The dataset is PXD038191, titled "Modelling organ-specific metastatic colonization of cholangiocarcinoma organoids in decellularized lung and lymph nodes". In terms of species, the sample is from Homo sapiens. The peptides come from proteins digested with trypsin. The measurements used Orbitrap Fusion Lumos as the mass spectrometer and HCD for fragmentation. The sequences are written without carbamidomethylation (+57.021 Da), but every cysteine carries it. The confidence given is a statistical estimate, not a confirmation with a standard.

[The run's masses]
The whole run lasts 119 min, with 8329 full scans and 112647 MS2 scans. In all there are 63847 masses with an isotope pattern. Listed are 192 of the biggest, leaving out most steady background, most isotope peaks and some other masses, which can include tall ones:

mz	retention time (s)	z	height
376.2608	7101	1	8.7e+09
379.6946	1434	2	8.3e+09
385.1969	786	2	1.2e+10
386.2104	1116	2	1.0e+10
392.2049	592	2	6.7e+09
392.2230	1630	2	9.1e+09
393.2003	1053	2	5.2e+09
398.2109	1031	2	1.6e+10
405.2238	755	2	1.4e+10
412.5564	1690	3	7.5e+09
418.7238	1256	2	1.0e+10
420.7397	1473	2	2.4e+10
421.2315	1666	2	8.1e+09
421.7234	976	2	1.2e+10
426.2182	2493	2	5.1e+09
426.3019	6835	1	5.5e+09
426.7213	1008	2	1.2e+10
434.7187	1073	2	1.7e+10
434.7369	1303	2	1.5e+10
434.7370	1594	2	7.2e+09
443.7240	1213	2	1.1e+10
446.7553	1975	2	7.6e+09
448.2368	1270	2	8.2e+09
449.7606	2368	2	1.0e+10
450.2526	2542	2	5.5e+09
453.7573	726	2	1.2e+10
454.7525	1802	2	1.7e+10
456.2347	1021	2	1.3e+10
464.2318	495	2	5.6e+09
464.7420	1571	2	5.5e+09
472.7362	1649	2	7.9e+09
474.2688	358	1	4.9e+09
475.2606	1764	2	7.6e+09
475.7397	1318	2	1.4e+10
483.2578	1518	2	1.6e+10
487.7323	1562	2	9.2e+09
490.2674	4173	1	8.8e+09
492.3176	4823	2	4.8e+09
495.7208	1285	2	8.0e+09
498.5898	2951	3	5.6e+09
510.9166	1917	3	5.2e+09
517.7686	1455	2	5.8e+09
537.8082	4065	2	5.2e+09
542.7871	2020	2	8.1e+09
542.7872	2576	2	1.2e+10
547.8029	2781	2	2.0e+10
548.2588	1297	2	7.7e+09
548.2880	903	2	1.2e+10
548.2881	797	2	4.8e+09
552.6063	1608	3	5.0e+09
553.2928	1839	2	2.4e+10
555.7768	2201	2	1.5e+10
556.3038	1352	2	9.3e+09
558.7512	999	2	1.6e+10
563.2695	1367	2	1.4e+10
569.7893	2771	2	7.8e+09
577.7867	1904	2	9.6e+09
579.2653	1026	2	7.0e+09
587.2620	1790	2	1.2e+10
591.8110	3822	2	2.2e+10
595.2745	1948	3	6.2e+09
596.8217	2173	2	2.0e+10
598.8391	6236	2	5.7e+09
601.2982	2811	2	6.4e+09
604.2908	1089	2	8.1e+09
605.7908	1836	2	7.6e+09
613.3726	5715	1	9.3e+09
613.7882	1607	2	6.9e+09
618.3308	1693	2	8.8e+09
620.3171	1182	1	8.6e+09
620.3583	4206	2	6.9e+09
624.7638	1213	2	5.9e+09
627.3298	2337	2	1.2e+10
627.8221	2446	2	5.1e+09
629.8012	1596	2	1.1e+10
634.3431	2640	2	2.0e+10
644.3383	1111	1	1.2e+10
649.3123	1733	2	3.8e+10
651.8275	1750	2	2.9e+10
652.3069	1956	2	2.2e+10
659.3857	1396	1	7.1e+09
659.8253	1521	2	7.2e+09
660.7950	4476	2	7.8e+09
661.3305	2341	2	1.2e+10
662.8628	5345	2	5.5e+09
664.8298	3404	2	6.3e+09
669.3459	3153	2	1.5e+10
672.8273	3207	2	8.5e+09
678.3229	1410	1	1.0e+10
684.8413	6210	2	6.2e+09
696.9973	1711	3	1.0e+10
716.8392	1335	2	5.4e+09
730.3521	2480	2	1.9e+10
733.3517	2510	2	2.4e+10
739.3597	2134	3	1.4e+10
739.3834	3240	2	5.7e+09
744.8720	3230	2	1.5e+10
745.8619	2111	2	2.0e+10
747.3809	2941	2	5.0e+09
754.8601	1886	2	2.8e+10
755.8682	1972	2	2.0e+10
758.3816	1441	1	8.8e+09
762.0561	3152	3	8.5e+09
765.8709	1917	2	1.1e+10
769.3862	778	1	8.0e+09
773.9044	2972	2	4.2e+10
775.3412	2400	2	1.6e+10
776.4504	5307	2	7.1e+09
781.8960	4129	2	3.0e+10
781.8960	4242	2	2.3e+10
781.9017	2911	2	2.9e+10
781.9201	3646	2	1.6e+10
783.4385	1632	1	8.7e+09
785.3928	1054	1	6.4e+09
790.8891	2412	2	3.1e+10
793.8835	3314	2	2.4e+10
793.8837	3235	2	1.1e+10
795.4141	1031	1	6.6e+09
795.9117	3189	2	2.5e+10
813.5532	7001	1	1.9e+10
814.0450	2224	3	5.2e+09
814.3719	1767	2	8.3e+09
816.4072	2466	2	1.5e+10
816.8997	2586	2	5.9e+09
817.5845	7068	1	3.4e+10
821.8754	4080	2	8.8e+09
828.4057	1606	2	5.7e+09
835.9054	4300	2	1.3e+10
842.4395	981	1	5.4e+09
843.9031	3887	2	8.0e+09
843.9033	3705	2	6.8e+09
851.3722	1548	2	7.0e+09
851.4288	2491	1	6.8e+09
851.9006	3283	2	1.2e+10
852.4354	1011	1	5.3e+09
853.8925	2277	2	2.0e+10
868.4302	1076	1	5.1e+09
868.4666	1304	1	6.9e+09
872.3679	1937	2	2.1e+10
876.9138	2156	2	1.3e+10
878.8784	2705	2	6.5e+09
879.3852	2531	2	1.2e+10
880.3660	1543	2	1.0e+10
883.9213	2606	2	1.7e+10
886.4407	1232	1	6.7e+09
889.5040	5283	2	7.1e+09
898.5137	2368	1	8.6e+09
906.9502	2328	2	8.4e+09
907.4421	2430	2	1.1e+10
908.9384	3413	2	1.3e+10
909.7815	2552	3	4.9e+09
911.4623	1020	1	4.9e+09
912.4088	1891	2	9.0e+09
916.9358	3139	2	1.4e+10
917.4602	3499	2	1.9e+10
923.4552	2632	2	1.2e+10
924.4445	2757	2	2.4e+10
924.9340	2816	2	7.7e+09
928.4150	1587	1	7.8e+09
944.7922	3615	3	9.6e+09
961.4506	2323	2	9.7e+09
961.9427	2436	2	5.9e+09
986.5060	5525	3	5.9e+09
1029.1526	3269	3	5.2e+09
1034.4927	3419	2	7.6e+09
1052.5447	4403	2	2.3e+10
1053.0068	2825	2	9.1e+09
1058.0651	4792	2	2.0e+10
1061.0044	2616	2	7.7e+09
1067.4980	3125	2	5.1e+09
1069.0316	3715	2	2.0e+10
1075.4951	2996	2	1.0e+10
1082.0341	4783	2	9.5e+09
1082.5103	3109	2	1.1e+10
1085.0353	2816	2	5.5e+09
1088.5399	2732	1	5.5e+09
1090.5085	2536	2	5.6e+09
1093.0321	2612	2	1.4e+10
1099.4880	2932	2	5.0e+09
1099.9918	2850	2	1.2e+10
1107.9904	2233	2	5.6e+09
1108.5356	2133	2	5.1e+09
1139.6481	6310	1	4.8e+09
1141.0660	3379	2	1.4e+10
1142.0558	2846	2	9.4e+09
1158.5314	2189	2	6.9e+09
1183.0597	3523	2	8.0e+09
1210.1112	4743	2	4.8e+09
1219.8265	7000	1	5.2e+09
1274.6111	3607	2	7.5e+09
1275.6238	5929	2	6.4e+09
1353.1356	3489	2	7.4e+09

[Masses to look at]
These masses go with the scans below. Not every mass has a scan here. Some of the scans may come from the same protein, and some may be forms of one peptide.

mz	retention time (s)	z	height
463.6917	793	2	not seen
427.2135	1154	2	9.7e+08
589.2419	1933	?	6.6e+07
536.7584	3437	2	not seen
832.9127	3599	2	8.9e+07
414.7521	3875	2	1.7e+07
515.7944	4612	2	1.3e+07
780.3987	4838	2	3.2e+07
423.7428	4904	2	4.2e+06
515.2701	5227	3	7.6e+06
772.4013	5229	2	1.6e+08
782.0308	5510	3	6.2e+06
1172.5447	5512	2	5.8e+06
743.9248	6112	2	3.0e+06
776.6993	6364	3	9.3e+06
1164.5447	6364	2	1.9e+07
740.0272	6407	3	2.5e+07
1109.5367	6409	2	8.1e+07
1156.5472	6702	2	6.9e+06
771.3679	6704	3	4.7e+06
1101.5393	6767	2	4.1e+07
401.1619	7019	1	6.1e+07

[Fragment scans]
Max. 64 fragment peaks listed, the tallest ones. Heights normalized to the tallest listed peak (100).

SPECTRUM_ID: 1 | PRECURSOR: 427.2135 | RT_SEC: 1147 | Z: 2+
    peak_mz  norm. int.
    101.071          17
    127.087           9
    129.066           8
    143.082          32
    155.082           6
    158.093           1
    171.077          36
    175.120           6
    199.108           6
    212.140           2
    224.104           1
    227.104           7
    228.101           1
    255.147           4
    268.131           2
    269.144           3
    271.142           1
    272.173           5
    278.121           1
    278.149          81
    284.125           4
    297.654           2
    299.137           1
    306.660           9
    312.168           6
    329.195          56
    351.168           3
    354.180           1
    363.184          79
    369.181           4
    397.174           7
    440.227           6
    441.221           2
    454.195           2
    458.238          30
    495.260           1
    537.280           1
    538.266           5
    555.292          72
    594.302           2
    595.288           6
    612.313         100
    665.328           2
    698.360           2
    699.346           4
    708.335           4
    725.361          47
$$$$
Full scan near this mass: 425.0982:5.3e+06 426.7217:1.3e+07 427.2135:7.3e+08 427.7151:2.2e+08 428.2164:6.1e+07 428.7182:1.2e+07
Sequence: GAP[Oxidation]GPP[Oxidation]GP[Oxidation]R (weak) / GAP[Oxidation]GP[Oxidation]P[Oxidation]GPR (very weak)
Positional isomers that this scan does not fully resolve.
From: Scavenger receptor class A member 3 (SCARA3, Q6AZY7), if the peptide is right
Peak assignments, taking the likeliest candidate: y6 at 612.313 | y5²⁺ at 278.149 | y7²⁺ at 363.184 | y5 at 555.292 | y7 at 725.361 | int(P[Oxidation]G) at 171.077 | int(P[Oxidation]G-CO) at 143.082 | y4 at 458.238 | a2 at 101.071 | int(GP-CO) at 127.087 | y6²⁺ at 306.660 | b2 at 129.066 | y6-NH3 at 595.288 | y1 at 175.120 | y4-H2O at 440.227 | int(GP) at 155.082 | y5-NH3 at 538.266 | int(P[Oxidation]GP[Oxidation]) at 284.125 | y7-NH3 at 708.335 | int(P[Oxidation]GP) at 268.131 | y1-NH3 at 158.093 | b4 at 299.137 | y2-NH3 at 271.142 | b3-H2O at 224.104

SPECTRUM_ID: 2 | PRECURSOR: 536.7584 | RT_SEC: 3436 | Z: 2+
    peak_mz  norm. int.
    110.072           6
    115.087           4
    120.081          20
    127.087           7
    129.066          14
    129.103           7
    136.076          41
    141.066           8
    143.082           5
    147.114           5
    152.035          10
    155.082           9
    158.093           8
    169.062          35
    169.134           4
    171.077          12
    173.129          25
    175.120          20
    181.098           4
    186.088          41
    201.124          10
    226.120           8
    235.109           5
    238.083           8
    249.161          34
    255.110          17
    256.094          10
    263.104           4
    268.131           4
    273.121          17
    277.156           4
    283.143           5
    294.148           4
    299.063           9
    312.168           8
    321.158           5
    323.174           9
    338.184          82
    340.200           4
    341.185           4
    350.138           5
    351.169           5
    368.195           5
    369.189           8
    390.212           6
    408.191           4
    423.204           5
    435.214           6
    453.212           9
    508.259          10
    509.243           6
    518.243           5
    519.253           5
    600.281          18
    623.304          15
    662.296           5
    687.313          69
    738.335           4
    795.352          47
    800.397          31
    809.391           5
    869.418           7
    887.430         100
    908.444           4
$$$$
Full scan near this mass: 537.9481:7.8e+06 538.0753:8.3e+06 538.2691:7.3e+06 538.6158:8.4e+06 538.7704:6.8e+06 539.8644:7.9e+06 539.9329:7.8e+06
Sequence: GQSLSFDYR (very strong)
From: Laminin subunit gamma-2 (LAMC2, Q13753)
Peak assignments: y7 at 887.430 | y2 at 338.184 | y5 at 687.313 | Y immonium at 136.076 | b2 at 186.088 | b2-NH3 at 169.062 | y6 at 800.397 | int(SL-CO) at 173.129 | y1 at 175.120 | F immonium at 120.081 | y4 at 600.281 | b3-H2O at 255.110 | b3 at 273.121 | int(SL) at 201.124 | b3-NH3 at 256.094 | y3 at 453.212 | a2 at 158.093 | y7-H2O at 869.418 | y7-H2O²⁺ at 435.214 | int(SF) at 235.109 | y2-NH3 at 321.158 | b4-H2O at 368.195 | int(SFD) at 350.138 | int(FD) at 263.104

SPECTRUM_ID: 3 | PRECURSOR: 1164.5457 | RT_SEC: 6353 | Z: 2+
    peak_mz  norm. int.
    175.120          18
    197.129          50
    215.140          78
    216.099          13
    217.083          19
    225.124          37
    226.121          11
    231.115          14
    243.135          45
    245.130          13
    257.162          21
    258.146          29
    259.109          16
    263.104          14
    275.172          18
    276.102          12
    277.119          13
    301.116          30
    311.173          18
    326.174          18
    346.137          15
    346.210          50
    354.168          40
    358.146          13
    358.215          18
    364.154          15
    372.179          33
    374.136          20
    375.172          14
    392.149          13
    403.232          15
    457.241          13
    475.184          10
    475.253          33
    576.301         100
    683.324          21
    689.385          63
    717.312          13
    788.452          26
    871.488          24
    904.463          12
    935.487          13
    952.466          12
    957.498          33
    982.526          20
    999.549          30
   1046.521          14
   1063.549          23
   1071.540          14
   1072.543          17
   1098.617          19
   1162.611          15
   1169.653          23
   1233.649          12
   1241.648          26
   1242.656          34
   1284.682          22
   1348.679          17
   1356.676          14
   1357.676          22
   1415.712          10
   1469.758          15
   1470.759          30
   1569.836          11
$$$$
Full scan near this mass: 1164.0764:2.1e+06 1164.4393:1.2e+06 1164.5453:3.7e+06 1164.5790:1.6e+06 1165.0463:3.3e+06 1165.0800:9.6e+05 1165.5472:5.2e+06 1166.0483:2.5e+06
Sequence: ELEFDTNMDAVQM[Oxidation]VITEAQK (very strong)
From: Laminin subunit gamma-2 (LAMC2, Q13753)
Peak assignments: y5 at 576.301 | a2 at 215.140 | y6 at 689.385 | y3 at 346.210 | b2 at 243.135 | b3-H2O at 354.168 | b2-H2O at 225.124 | y4 at 475.253 | b3 at 372.179 | y9-CH4SO at 999.549 | y2-NH3 at 258.146 | y7 at 788.452 | y8-CH4SO at 871.488 | y11-CH4SO at 1169.653 | y9 at 1063.549 | y12-CH4SO at 1284.682 | y2-H2O at 257.162 | int(EFD-H2O) at 374.136 | int(DT) at 217.083 | y10-CH4SO at 1098.617 | y2 at 275.172 | y12 at 1348.679 | int(EF-H2O) at 259.109 | y10 at 1162.611 | int(FDT) at 364.154 | y9-NH3 at 1046.521 | int(VQM[Oxidation]) at 375.172 | int(FD) at 263.104 | int(EFD) at 392.149 | y4-H2O at 457.241 | y8 at 935.487 | b6-H2O at 717.312 | int(TN) at 216.099 | int(EF) at 277.119 | y11 at 1233.649 | int(QM[Oxidation]) at 276.102
Looks chimeric with: ANDITDEVLDGLNPIQTDVER, 2+, precursor 1164.07. Ions: y1 at 175.120 | b3 at 301.116 | y3 at 403.232 | y8 at 957.498 | y9 at 1071.540 | y11 at 1241.648 | y12 at 1356.676 | y13 at 1469.758

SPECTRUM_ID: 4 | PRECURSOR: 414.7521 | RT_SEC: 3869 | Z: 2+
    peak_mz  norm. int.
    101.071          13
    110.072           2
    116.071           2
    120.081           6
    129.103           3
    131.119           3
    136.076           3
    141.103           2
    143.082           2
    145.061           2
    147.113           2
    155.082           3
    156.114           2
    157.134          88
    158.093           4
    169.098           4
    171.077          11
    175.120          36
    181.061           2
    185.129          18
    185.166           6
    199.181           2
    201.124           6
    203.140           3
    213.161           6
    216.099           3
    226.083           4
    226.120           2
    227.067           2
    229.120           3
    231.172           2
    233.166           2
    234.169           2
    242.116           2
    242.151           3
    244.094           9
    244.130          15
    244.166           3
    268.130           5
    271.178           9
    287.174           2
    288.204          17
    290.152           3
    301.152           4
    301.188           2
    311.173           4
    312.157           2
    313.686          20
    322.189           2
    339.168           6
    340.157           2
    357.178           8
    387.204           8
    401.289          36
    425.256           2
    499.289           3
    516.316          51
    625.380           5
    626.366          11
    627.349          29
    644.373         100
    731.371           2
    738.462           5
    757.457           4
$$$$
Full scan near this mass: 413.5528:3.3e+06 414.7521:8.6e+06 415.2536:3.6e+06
Sequence: ALQDILR (very strong)
From: Laminin subunit gamma-2 (LAMC2, Q13753) (or a close relative)
Peak assignments: y5 at 644.373 | a2 at 157.134 | y4 at 516.316 | y1 at 175.120 | y3 at 401.289 | y5-NH3 at 627.349 | y5-H2O²⁺ at 313.686 | b2 at 185.129 | y2 at 288.204 | Q immonium at 101.071 | y5-H2O at 626.366 | int(QD) at 244.094 | y2-NH3 at 271.178 | int(LQD) at 357.178 | int(DI-CO) at 201.124 | y6 at 757.457 | y1-NH3 at 158.093 | int(LQ) at 242.151 | int(DI) at 229.120 | y4-NH3 at 499.289 | int(QD-CO) at 216.099

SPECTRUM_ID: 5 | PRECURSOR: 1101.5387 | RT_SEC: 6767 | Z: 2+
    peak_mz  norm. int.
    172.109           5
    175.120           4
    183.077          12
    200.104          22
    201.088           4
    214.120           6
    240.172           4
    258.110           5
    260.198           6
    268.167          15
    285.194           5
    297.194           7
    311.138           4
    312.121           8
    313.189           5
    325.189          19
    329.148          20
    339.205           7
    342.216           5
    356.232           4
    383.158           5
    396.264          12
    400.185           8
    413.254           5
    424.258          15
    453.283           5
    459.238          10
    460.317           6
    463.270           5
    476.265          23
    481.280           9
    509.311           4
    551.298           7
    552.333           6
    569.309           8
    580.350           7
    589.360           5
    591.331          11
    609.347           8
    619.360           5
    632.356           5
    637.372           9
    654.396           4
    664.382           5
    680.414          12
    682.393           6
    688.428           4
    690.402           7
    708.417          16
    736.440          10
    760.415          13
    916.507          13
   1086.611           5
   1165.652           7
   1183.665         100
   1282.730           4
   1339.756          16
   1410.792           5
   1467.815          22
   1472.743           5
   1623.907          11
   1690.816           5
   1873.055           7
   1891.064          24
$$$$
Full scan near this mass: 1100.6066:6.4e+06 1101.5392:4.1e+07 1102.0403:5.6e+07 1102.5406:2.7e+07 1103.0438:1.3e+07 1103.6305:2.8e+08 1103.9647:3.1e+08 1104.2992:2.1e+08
Sequence: AQEALSMGN[Deamidated]ATFYEVESILK (strong)
From: Laminin subunit gamma-2 (LAMC2, Q13753)
Peak assignments: b2 at 200.104 | b3 at 329.148 | b2-NH3 at 183.077 | b3-NH3 at 312.121 | b4 at 400.185 | y4 at 460.317 | y2 at 260.198 | a2 at 172.109 | b4-NH3 at 383.158 | y5 at 589.360 | y6 at 688.428 | b3-H2O at 311.138

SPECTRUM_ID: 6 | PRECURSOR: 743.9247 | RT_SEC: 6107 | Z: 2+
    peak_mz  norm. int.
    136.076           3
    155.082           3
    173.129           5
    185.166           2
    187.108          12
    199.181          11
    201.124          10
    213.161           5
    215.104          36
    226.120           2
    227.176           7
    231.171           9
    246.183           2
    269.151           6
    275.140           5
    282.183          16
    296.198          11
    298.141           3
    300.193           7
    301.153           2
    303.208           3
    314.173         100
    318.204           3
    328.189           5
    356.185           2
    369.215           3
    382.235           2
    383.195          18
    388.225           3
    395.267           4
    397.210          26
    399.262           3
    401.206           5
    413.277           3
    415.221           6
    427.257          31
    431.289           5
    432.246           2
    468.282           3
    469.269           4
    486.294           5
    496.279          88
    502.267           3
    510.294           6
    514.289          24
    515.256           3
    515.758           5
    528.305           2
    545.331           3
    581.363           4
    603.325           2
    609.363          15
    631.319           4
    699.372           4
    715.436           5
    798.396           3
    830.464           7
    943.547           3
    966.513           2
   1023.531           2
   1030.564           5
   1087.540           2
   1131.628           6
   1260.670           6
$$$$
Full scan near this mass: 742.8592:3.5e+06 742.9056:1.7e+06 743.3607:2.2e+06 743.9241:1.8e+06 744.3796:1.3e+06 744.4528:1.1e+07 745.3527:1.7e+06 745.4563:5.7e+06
Sequence: LLETSIDGILADVK (strong)
From: Laminin subunit gamma-2 (LAMC2, Q13753)
Peak assignments: a2 at 199.181 | b2 at 227.176 | y8 at 830.464 | y11 at 1131.628 | y4-NH3 at 415.221 | y12 at 1260.670 | y7 at 715.436 | y9 at 943.547 | y5 at 545.331 | y2 at 246.183 | y5-NH3 at 528.305 | y4 at 432.246

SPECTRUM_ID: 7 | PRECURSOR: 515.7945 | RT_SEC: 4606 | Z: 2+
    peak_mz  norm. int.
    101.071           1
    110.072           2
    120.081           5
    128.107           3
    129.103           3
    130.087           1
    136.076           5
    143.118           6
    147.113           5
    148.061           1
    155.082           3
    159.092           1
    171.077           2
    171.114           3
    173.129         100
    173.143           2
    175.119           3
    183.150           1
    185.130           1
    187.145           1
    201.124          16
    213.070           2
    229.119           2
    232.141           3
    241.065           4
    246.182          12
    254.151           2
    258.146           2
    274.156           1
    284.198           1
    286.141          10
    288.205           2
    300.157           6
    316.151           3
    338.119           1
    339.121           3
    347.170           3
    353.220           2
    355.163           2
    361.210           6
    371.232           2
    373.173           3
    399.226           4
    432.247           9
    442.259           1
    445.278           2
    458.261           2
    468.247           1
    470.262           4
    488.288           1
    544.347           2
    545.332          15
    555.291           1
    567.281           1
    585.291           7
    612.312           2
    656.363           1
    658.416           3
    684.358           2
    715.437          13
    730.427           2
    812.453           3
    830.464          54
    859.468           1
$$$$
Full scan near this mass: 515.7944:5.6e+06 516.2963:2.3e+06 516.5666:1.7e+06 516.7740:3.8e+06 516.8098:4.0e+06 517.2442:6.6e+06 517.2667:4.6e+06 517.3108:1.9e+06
Against scan 6, the neutral mass is about 456.26 Da lighter. Shared peaks include scan 6's y2, y4, y5, y7 and y8.
Sequence: SIDGILADVK (very strong)
From: Laminin subunit gamma-2 (LAMC2, Q13753)
Peak assignments: a2 at 173.129 | y8 at 830.464 | b2 at 201.124 | y5 at 545.332 | y7 at 715.437 | y2 at 246.182 | int(IDG) at 286.141 | y4 at 432.247 | y3 at 361.210 | int(LAD) at 300.157 | int(GI-CO) at 143.118 | y1 at 147.113 | int(IDGI) at 399.226 | b3 at 316.151 | y6 at 658.416 | int(GI) at 171.114 | b4 at 373.173 | y8-H2O at 812.453 | y1-H2O at 129.103 | b4-H2O at 355.163 | int(ID) at 229.119 | y1-NH3 at 130.087 | int(LA) at 185.130 | int(GIL) at 284.198 | b5-H2O at 468.247

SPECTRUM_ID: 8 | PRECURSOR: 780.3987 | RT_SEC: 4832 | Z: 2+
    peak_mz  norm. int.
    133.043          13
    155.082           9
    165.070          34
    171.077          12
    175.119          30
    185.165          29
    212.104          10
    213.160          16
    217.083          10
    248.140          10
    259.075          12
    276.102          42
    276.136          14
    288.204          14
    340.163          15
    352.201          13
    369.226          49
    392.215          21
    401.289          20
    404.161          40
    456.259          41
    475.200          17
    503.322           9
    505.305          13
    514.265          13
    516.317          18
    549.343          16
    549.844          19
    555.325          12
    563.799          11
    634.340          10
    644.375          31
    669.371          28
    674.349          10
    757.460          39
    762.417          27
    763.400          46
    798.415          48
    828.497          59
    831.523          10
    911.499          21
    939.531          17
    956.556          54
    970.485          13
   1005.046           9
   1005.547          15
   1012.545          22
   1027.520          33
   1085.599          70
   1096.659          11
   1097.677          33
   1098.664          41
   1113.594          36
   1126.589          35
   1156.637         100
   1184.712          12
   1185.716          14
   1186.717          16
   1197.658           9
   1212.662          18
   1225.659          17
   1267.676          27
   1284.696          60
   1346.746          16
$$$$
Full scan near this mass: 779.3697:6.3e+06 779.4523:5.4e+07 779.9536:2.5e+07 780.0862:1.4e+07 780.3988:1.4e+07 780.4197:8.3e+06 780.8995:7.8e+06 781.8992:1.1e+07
Relative to scan 4, the neutral mass is about 731.29 Da heavier. The peaks in common include scan 4's y1, y2, y3, y4, y5 and y6.
Sequence: M[Oxidation]QQAEQALQDILR (very strong)
From: Laminin subunit gamma-2 (LAMC2, Q13753)
Peak assignments: y10 at 1156.637 | y9 at 1085.599 | y11 at 1284.696 | y7 at 828.497 | y8 at 956.556 | b2 at 276.102 | b3 at 404.161 | y6 at 757.460 | y5 at 644.375 | y1 at 175.119 | y11-NH3 at 1267.676 | y3 at 401.289 | y4 at 516.317 | y8-NH3 at 939.531 | b4 at 475.200 | b3-CH4SO at 340.163 | y2 at 288.204 | b2-NH3 at 259.075 | b2-CH4SO at 212.104 | y11-NH3²⁺ at 634.340
Looks chimeric with: DTLTSRPAQGVVTTLENVSPPR, 3+, precursor 780.09. Ions: b2 at 217.083 | y3 at 369.226 | y4 at 456.259 | y5 at 555.325 | y6 at 669.371 | b6 at 674.349 | y7 at 798.415 | y8 at 911.499 | y9 at 1012.545 | b10 at 1027.520 | y10 at 1113.594 | b11 at 1126.589 | y11 at 1212.662 | b12 at 1225.659

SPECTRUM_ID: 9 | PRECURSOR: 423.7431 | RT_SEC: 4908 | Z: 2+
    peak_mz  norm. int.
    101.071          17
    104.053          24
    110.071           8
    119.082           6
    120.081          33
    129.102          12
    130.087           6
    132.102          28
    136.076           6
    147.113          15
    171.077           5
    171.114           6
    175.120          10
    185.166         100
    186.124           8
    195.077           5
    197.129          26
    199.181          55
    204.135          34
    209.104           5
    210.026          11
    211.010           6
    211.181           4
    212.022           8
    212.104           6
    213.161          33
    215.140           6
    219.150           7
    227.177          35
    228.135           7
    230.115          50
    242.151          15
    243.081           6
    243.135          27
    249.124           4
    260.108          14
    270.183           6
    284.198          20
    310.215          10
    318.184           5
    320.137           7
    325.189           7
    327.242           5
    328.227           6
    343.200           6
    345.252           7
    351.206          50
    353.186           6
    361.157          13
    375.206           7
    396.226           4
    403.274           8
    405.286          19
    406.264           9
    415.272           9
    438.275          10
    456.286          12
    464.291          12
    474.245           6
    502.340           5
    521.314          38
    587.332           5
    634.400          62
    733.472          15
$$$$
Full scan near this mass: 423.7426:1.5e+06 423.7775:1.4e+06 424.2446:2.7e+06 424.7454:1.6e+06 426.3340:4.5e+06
Sequence: LITQMQL (strong)
From: Laminin subunit gamma-2 (LAMC2, Q13753)
Peak assignments: a2 at 199.181 | b2 at 227.177 | y1 at 132.102 | y2-NH3 at 243.135 | M immonium at 104.053 | Q immonium at 101.071 | y2-H2O at 242.151 | int(TQM) at 361.157 | b4 at 456.286 | b4-H2O at 438.275 | b3-H2O at 310.215 | int(ITQ-H2O) at 325.189 | int(ITQ) at 343.200 | int(ITQM) at 474.245 | b3 at 328.227 | b5 at 587.332

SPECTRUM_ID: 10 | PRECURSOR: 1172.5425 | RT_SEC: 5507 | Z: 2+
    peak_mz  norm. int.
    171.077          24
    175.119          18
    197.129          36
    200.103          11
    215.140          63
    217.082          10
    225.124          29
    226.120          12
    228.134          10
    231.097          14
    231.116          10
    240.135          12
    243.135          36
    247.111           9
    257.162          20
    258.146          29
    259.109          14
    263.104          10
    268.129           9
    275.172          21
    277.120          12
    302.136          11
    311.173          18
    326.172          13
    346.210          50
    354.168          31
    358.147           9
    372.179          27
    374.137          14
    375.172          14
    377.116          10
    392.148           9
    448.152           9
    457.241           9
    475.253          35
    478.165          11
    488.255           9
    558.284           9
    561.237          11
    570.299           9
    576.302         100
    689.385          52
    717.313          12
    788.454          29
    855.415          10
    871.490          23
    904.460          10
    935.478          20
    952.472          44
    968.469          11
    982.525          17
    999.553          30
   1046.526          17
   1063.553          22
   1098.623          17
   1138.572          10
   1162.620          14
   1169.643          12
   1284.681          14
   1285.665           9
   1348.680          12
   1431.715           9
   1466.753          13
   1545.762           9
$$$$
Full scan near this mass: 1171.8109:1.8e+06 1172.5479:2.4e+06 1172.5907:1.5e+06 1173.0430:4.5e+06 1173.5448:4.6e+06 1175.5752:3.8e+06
Relative to scan 3, this peptide measures about 15.99 Da heavier. Shared peaks include that scan's y3, y4, y5, y6, y7, y9, y10 and y12.
Sequence: ELEFDTNM[Oxidation]DAVQM[Oxidation]VITEAQK (very strong)
From: Laminin subunit gamma-2 (LAMC2, Q13753)
Peak assignments: y5 at 576.302 | a2 at 215.140 | y6 at 689.385 | y3 at 346.210 | b2 at 243.135 | y4 at 475.253 | b3-H2O at 354.168 | y9-CH4SO at 999.553 | y7 at 788.454 | b2-H2O at 225.124 | y2-NH3 at 258.146 | b3 at 372.179 | y8-CH4SO at 871.490 | y9 at 1063.553 | y2 at 275.172 | y2-H2O at 257.162 | y10-CH4SO at 1098.623 | y9-NH3 at 1046.526 | y12-CH4SO at 1284.681 | int(VQM[Oxidation]) at 375.172 | int(EFD-H2O) at 374.137 | int(TE) at 231.097 | int(EF-H2O) at 259.109 | y10 at 1162.620 | b6-H2O at 717.313 | int(EF) at 277.120 | y12 at 1348.680 | int(AQ) at 200.103 | int(DTNM[Oxidation]) at 478.165 | int(TEA) at 302.136 | int(NM[Oxidation]D) at 377.116 | int(VQ) at 228.134 | int(DT) at 217.082 | int(FD) at 263.104 | y13-CH4SO at 1431.715 | int(QM[Oxidation]VI) at 488.255 | y14-CH4SO at 1545.762 | int(M[Oxidation]V) at 247.111 | y4-H2O at 457.241 | int(EFD) at 392.148 | int(NM[Oxidation]DA) at 448.152

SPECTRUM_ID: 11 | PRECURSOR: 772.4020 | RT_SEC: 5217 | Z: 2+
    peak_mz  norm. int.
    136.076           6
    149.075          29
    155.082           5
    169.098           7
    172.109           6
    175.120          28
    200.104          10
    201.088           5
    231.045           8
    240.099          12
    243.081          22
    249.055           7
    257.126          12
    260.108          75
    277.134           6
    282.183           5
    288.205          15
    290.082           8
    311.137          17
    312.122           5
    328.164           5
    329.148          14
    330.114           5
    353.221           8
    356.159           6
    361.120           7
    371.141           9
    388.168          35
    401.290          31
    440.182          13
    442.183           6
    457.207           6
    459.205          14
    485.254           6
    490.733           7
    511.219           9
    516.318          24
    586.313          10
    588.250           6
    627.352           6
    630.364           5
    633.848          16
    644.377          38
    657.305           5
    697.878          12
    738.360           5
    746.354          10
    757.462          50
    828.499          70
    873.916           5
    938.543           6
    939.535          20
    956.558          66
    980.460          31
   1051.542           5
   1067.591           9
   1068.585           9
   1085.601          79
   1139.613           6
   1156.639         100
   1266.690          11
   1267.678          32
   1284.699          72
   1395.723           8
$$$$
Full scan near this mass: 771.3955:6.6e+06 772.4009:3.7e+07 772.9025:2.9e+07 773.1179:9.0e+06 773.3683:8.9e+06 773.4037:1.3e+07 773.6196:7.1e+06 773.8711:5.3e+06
Compared with scan 8, the neutral mass is about 15.99 Da lighter. Shared peaks include scan 8's y4, y5, y6, y7, y8, y9, y10 and y11. Shifted by that mass: scan 8's b2 to 260.108, b3 to 388.168, b4 to 459.205.
Sequence: MQQAEQALQDILR (very strong)
From: Laminin subunit gamma-2 (LAMC2, Q13753)
Peak assignments: y10 at 1156.639 | y9 at 1085.601 | b2 at 260.108 | y11 at 1284.699 | y7 at 828.499 | y8 at 956.558 | y6 at 757.462 | y5 at 644.377 | b3 at 388.168 | y11-NH3 at 1267.678 | y3 at 401.290 | y1 at 175.120 | y4 at 516.318 | b2-NH3 at 243.081 | y8-NH3 at 939.535 | int(QAE-H2O) at 311.137 | y11-H2O²⁺ at 633.848 | y2 at 288.205 | b4 at 459.205 | int(QAE) at 329.148 | int(QQ) at 257.126 | y12-H2O²⁺ at 697.878 | y11-H2O at 1266.690 | int(QA) at 200.104 | y9-NH3 at 1068.585 | y9-H2O at 1067.591 | b3-NH3 at 371.141 | y12-NH3 at 1395.723 | b5 at 588.250 | y10-NH3 at 1139.613 | y5-NH3 at 627.352 | b4-NH3 at 442.183 | y8-H2O at 938.543 | int(QA-CO) at 172.109 | int(QQAE) at 457.207 | int(AE) at 201.088 | int(QQA) at 328.164

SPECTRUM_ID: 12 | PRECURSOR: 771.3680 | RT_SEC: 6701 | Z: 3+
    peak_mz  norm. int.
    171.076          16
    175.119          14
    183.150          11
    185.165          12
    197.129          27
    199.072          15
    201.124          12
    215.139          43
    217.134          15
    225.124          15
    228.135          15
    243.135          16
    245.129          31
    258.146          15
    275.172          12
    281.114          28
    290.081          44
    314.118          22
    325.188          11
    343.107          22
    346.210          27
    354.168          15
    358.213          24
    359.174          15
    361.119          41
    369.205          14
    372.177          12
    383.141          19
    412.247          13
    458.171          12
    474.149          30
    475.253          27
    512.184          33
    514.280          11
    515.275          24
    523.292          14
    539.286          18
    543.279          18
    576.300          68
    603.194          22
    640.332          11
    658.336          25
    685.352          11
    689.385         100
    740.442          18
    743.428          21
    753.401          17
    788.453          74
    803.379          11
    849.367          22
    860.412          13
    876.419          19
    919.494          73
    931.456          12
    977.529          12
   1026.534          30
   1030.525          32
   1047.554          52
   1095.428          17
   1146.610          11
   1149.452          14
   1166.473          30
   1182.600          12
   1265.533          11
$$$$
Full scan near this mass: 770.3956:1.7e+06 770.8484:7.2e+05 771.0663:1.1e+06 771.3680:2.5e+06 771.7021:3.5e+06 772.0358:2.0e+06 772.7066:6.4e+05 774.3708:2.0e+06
Relative to scan 3, the neutral mass is about 15.99 Da lighter. Recurring here: scan 3's b2, b3, y2, y3, y4, y5, y6 and y7. Shifted by that mass: that scan's y8 to 919.494, y9 to 1047.554.
Sequence: ELEFDTNMDAVQMVITEAQK (very strong)
From: Laminin subunit gamma-2 (LAMC2, Q13753)
Peak assignments: y6 at 689.385 | y7 at 788.453 | y8 at 919.494 | y5 at 576.300 | y9 at 1047.554 | a2 at 215.139 | int(NMD) at 361.119 | y9-NH3 at 1030.525 | b10 at 1166.473 | y4 at 475.253 | y3 at 346.210 | y12-NH3²⁺ at 658.336 | y9-H2O²⁺ at 515.275 | b7 at 849.367 | b9 at 1095.428 | b2 at 243.135 | b2-H2O at 225.124 | int(VQ) at 228.135 | b3-H2O at 354.168 | y2-NH3 at 258.146 | int(VQM) at 359.174 | b10-NH3 at 1149.452 | y2 at 275.172 | b3 at 372.177 | b11 at 1265.533

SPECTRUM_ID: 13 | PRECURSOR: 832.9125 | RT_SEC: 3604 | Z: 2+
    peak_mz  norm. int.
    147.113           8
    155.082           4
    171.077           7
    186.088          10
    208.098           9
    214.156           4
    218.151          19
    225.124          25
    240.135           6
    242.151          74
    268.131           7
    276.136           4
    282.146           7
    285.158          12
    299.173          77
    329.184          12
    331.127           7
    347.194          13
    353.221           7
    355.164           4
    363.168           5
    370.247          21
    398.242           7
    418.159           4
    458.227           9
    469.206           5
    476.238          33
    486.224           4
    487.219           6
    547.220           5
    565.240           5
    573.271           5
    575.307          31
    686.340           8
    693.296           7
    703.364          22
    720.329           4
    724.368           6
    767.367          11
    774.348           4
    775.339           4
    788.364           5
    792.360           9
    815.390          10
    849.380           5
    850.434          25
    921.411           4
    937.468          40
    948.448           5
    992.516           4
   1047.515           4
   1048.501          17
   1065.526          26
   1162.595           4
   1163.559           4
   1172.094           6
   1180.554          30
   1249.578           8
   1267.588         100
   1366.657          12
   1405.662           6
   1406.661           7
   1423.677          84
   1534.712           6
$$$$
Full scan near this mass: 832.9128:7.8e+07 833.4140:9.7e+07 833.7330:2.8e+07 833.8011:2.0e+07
Sequence: LQGVSDQSFQVEEAK (very strong)
From: Laminin subunit gamma-2 (LAMC2, Q13753)
Peak assignments: y11 at 1267.588 | y13 at 1423.677 | b3 at 299.173 | b2 at 242.151 | y8 at 937.468 | y4 at 476.238 | y5 at 575.307 | y10 at 1180.554 | y9 at 1065.526 | b2-NH3 at 225.124 | y7 at 850.434 | y6 at 703.364 | a4 at 370.247 | y2 at 218.151 | y9-NH3 at 1048.501 | y3 at 347.194 | int(QGV) at 285.158 | y12 at 1366.657 | y3-H2O at 329.184 | y14-H2O²⁺ at 767.367 | int(QG) at 186.088 | b8 at 815.390 | y4-H2O at 458.227 | y6-NH3 at 686.340 | y1 at 147.113 | y11-H2O at 1249.578 | int(SDQ) at 331.127 | b4 at 398.242 | y13-NH3 at 1406.661 | b3-NH3 at 282.146 | y14-NH3 at 1534.712 | y13-H2O at 1405.662 | int(QSF) at 363.168 | a2 at 214.156 | y9-H2O at 1047.515 | int(FQ) at 276.136 | int(SDQS) at 418.159 | int(QVEE) at 486.224

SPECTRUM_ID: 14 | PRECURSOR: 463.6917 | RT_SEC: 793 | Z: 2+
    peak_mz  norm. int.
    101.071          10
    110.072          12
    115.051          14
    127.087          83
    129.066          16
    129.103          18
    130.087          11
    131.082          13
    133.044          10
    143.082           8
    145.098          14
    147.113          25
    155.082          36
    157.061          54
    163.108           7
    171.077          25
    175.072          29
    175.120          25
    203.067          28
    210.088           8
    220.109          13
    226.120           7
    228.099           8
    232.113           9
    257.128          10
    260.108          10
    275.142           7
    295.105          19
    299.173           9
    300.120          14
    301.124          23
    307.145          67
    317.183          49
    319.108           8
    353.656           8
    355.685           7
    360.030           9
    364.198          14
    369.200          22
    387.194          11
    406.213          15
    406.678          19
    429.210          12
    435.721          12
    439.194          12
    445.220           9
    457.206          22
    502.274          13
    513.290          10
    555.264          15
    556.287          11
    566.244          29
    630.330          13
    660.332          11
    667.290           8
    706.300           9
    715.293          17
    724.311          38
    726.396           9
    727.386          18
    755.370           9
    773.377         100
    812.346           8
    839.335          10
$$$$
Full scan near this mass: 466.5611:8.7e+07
Sequence: SDGTCVCK (very strong)
From: Laminin subunit gamma-2 (LAMC2, Q13753)
Peak assignments: y2 at 307.145 | y6 at 724.311 | a2 at 175.072 | y4 at 566.244 | b2 at 203.067 | y1 at 147.113 | y1-H2O at 129.103 | y3 at 406.213 | y1-NH3 at 130.087 | C(cam) immonium at 133.044 | y7 at 839.335 | y6-H2O at 706.300 | y5 at 667.290 | int(GTC) at 319.108 | y6-H2O²⁺ at 353.656

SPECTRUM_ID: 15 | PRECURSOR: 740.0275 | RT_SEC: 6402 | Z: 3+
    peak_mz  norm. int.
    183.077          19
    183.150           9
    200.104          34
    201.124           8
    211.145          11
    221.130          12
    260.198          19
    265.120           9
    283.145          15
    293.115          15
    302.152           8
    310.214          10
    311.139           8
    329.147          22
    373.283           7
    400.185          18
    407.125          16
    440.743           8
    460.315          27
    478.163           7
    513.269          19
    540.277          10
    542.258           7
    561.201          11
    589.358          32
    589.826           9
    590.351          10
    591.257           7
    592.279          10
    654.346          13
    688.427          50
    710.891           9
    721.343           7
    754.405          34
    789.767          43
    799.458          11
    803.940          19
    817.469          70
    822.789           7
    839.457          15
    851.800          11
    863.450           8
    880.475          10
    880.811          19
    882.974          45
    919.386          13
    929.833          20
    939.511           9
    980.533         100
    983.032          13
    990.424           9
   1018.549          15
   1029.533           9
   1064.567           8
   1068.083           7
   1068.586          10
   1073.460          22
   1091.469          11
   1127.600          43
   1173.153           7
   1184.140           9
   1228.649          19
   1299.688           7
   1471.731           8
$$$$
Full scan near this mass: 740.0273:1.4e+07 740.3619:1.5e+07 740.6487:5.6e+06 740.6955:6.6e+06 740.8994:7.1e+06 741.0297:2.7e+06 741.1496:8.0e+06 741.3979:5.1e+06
Compared with scan 5, the neutral mass is about 16.00 Da heavier. Recurring here: that scan's b2, b3, b4, y2, y4, y5 and y6.
Sequence: AQEALSM[Oxidation]GN[Deamidated]ATFYEVESILK (strong)
From: Laminin subunit gamma-2 (LAMC2, Q13753)
Peak assignments: y8 at 980.533 | y7 at 817.469 | y6 at 688.427 | y9 at 1127.600 | b2 at 200.104 | y5 at 589.358 | y4 at 460.315 | b11-H2O at 1073.460 | b3 at 329.147 | b2-NH3 at 183.077 | y10 at 1228.649 | b5 at 513.269 | y2 at 260.198 | b4 at 400.185 | int(SM[Oxidation]GN[Deamidated]) at 407.125 | int(YE) at 293.115 | b9 at 919.386 | y7-H2O at 799.458 | b11 at 1091.469 | b10 at 990.424 | int(YE-CO) at 265.120 | y13 at 1471.731 | int(LS) at 201.124 | b3-H2O at 311.139 | y3 at 373.283 | y11 at 1299.688

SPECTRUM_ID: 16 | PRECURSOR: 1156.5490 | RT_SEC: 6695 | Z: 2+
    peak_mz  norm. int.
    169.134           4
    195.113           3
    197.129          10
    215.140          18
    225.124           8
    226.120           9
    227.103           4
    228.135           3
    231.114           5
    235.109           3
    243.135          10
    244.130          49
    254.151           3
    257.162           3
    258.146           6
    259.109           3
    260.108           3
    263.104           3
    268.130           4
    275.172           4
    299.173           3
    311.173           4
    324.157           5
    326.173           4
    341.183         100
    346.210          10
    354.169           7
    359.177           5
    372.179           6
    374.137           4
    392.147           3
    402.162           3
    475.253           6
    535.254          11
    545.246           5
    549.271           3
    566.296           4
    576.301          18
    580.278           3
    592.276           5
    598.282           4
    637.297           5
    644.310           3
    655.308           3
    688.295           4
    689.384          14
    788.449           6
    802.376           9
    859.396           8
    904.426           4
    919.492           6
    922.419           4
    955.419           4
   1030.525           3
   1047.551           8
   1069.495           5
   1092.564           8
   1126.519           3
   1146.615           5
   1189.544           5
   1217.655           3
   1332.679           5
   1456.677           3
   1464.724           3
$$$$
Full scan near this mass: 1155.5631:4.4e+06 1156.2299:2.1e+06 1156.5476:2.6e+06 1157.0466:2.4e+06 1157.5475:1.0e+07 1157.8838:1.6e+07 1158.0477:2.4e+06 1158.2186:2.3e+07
The same neutral mass as scan 12, in a different charge state and at about the same time. The peaks in common include that scan's y2, y3, y4, y5, y6, y7, y8 and y9.
Sequence: ELEFDTNMDAVQMVITEAQK (very strong)
From: Laminin subunit gamma-2 (LAMC2, Q13753)
Peak assignments: y5 at 576.301 | a2 at 215.140 | y6 at 689.384 | b2 at 243.135 | y3 at 346.210 | y9 at 1047.551 | b2-H2O at 225.124 | b3-H2O at 354.169 | y7 at 788.449 | y4 at 475.253 | b3 at 372.179 | y2-NH3 at 258.146 | y8 at 919.492 | y12 at 1332.679 | int(VQM) at 359.177 | y10 at 1146.615 | int(EFD-H2O) at 374.137 | y2 at 275.172 | int(AVQ) at 299.173 | y11 at 1217.655 | int(EFD) at 392.147 | y2-H2O at 257.162 | y9-NH3 at 1030.525

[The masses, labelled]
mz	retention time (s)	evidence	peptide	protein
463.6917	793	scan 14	SDGTCVCK	LAMC2
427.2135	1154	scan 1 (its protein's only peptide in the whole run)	GAP[Oxidation]GPP[Oxidation]GP[Oxidation]R (uncertain)	SCARA3, if the peptide is right (rests on one peptide)
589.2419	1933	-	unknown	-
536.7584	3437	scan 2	GQSLSFDYR	LAMC2
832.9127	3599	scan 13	LQGVSDQSFQVEEAK	LAMC2
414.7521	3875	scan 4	ALQDILR	LAMC2 (or a close relative)
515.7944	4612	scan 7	SIDGILADVK	LAMC2
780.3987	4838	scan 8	M[Oxidation]QQAEQALQDILR	LAMC2
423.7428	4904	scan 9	LITQMQL	LAMC2
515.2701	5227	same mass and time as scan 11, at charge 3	MQQAEQALQDILR	LAMC2
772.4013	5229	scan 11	MQQAEQALQDILR	LAMC2
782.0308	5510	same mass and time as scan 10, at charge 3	ELEFDTNM[Oxidation]DAVQM[Oxidation]VITEAQK	LAMC2
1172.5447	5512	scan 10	ELEFDTNM[Oxidation]DAVQM[Oxidation]VITEAQK	LAMC2
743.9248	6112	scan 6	LLETSIDGILADVK	LAMC2
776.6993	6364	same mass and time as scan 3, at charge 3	ELEFDTNMDAVQM[Oxidation]VITEAQK	LAMC2
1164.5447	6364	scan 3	ELEFDTNMDAVQM[Oxidation]VITEAQK	LAMC2
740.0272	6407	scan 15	AQEALSM[Oxidation]GN[Deamidated]ATFYEVESILK	LAMC2
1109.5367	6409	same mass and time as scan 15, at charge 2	AQEALSM[Oxidation]GN[Deamidated]ATFYEVESILK	LAMC2
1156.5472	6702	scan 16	ELEFDTNMDAVQMVITEAQK	LAMC2
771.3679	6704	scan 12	ELEFDTNMDAVQMVITEAQK	LAMC2
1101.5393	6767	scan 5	AQEALSMGN[Deamidated]ATFYEVESILK	LAMC2
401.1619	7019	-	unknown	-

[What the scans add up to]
- Scans 2, 3, 4, 5, 6, 7, 8, 9, 10, 11, 12, 13, 14, 15 and 16: 10 peptides of Laminin subunit gamma-2 (LAMC2, Q13753). These scans cover residues 266-274, 587-594, 653-665, 722-728, 858-872, 934-953, 1064-1083 and 1158-1171 of its 1193 residues. 1 of the peptides could also come from a close relative.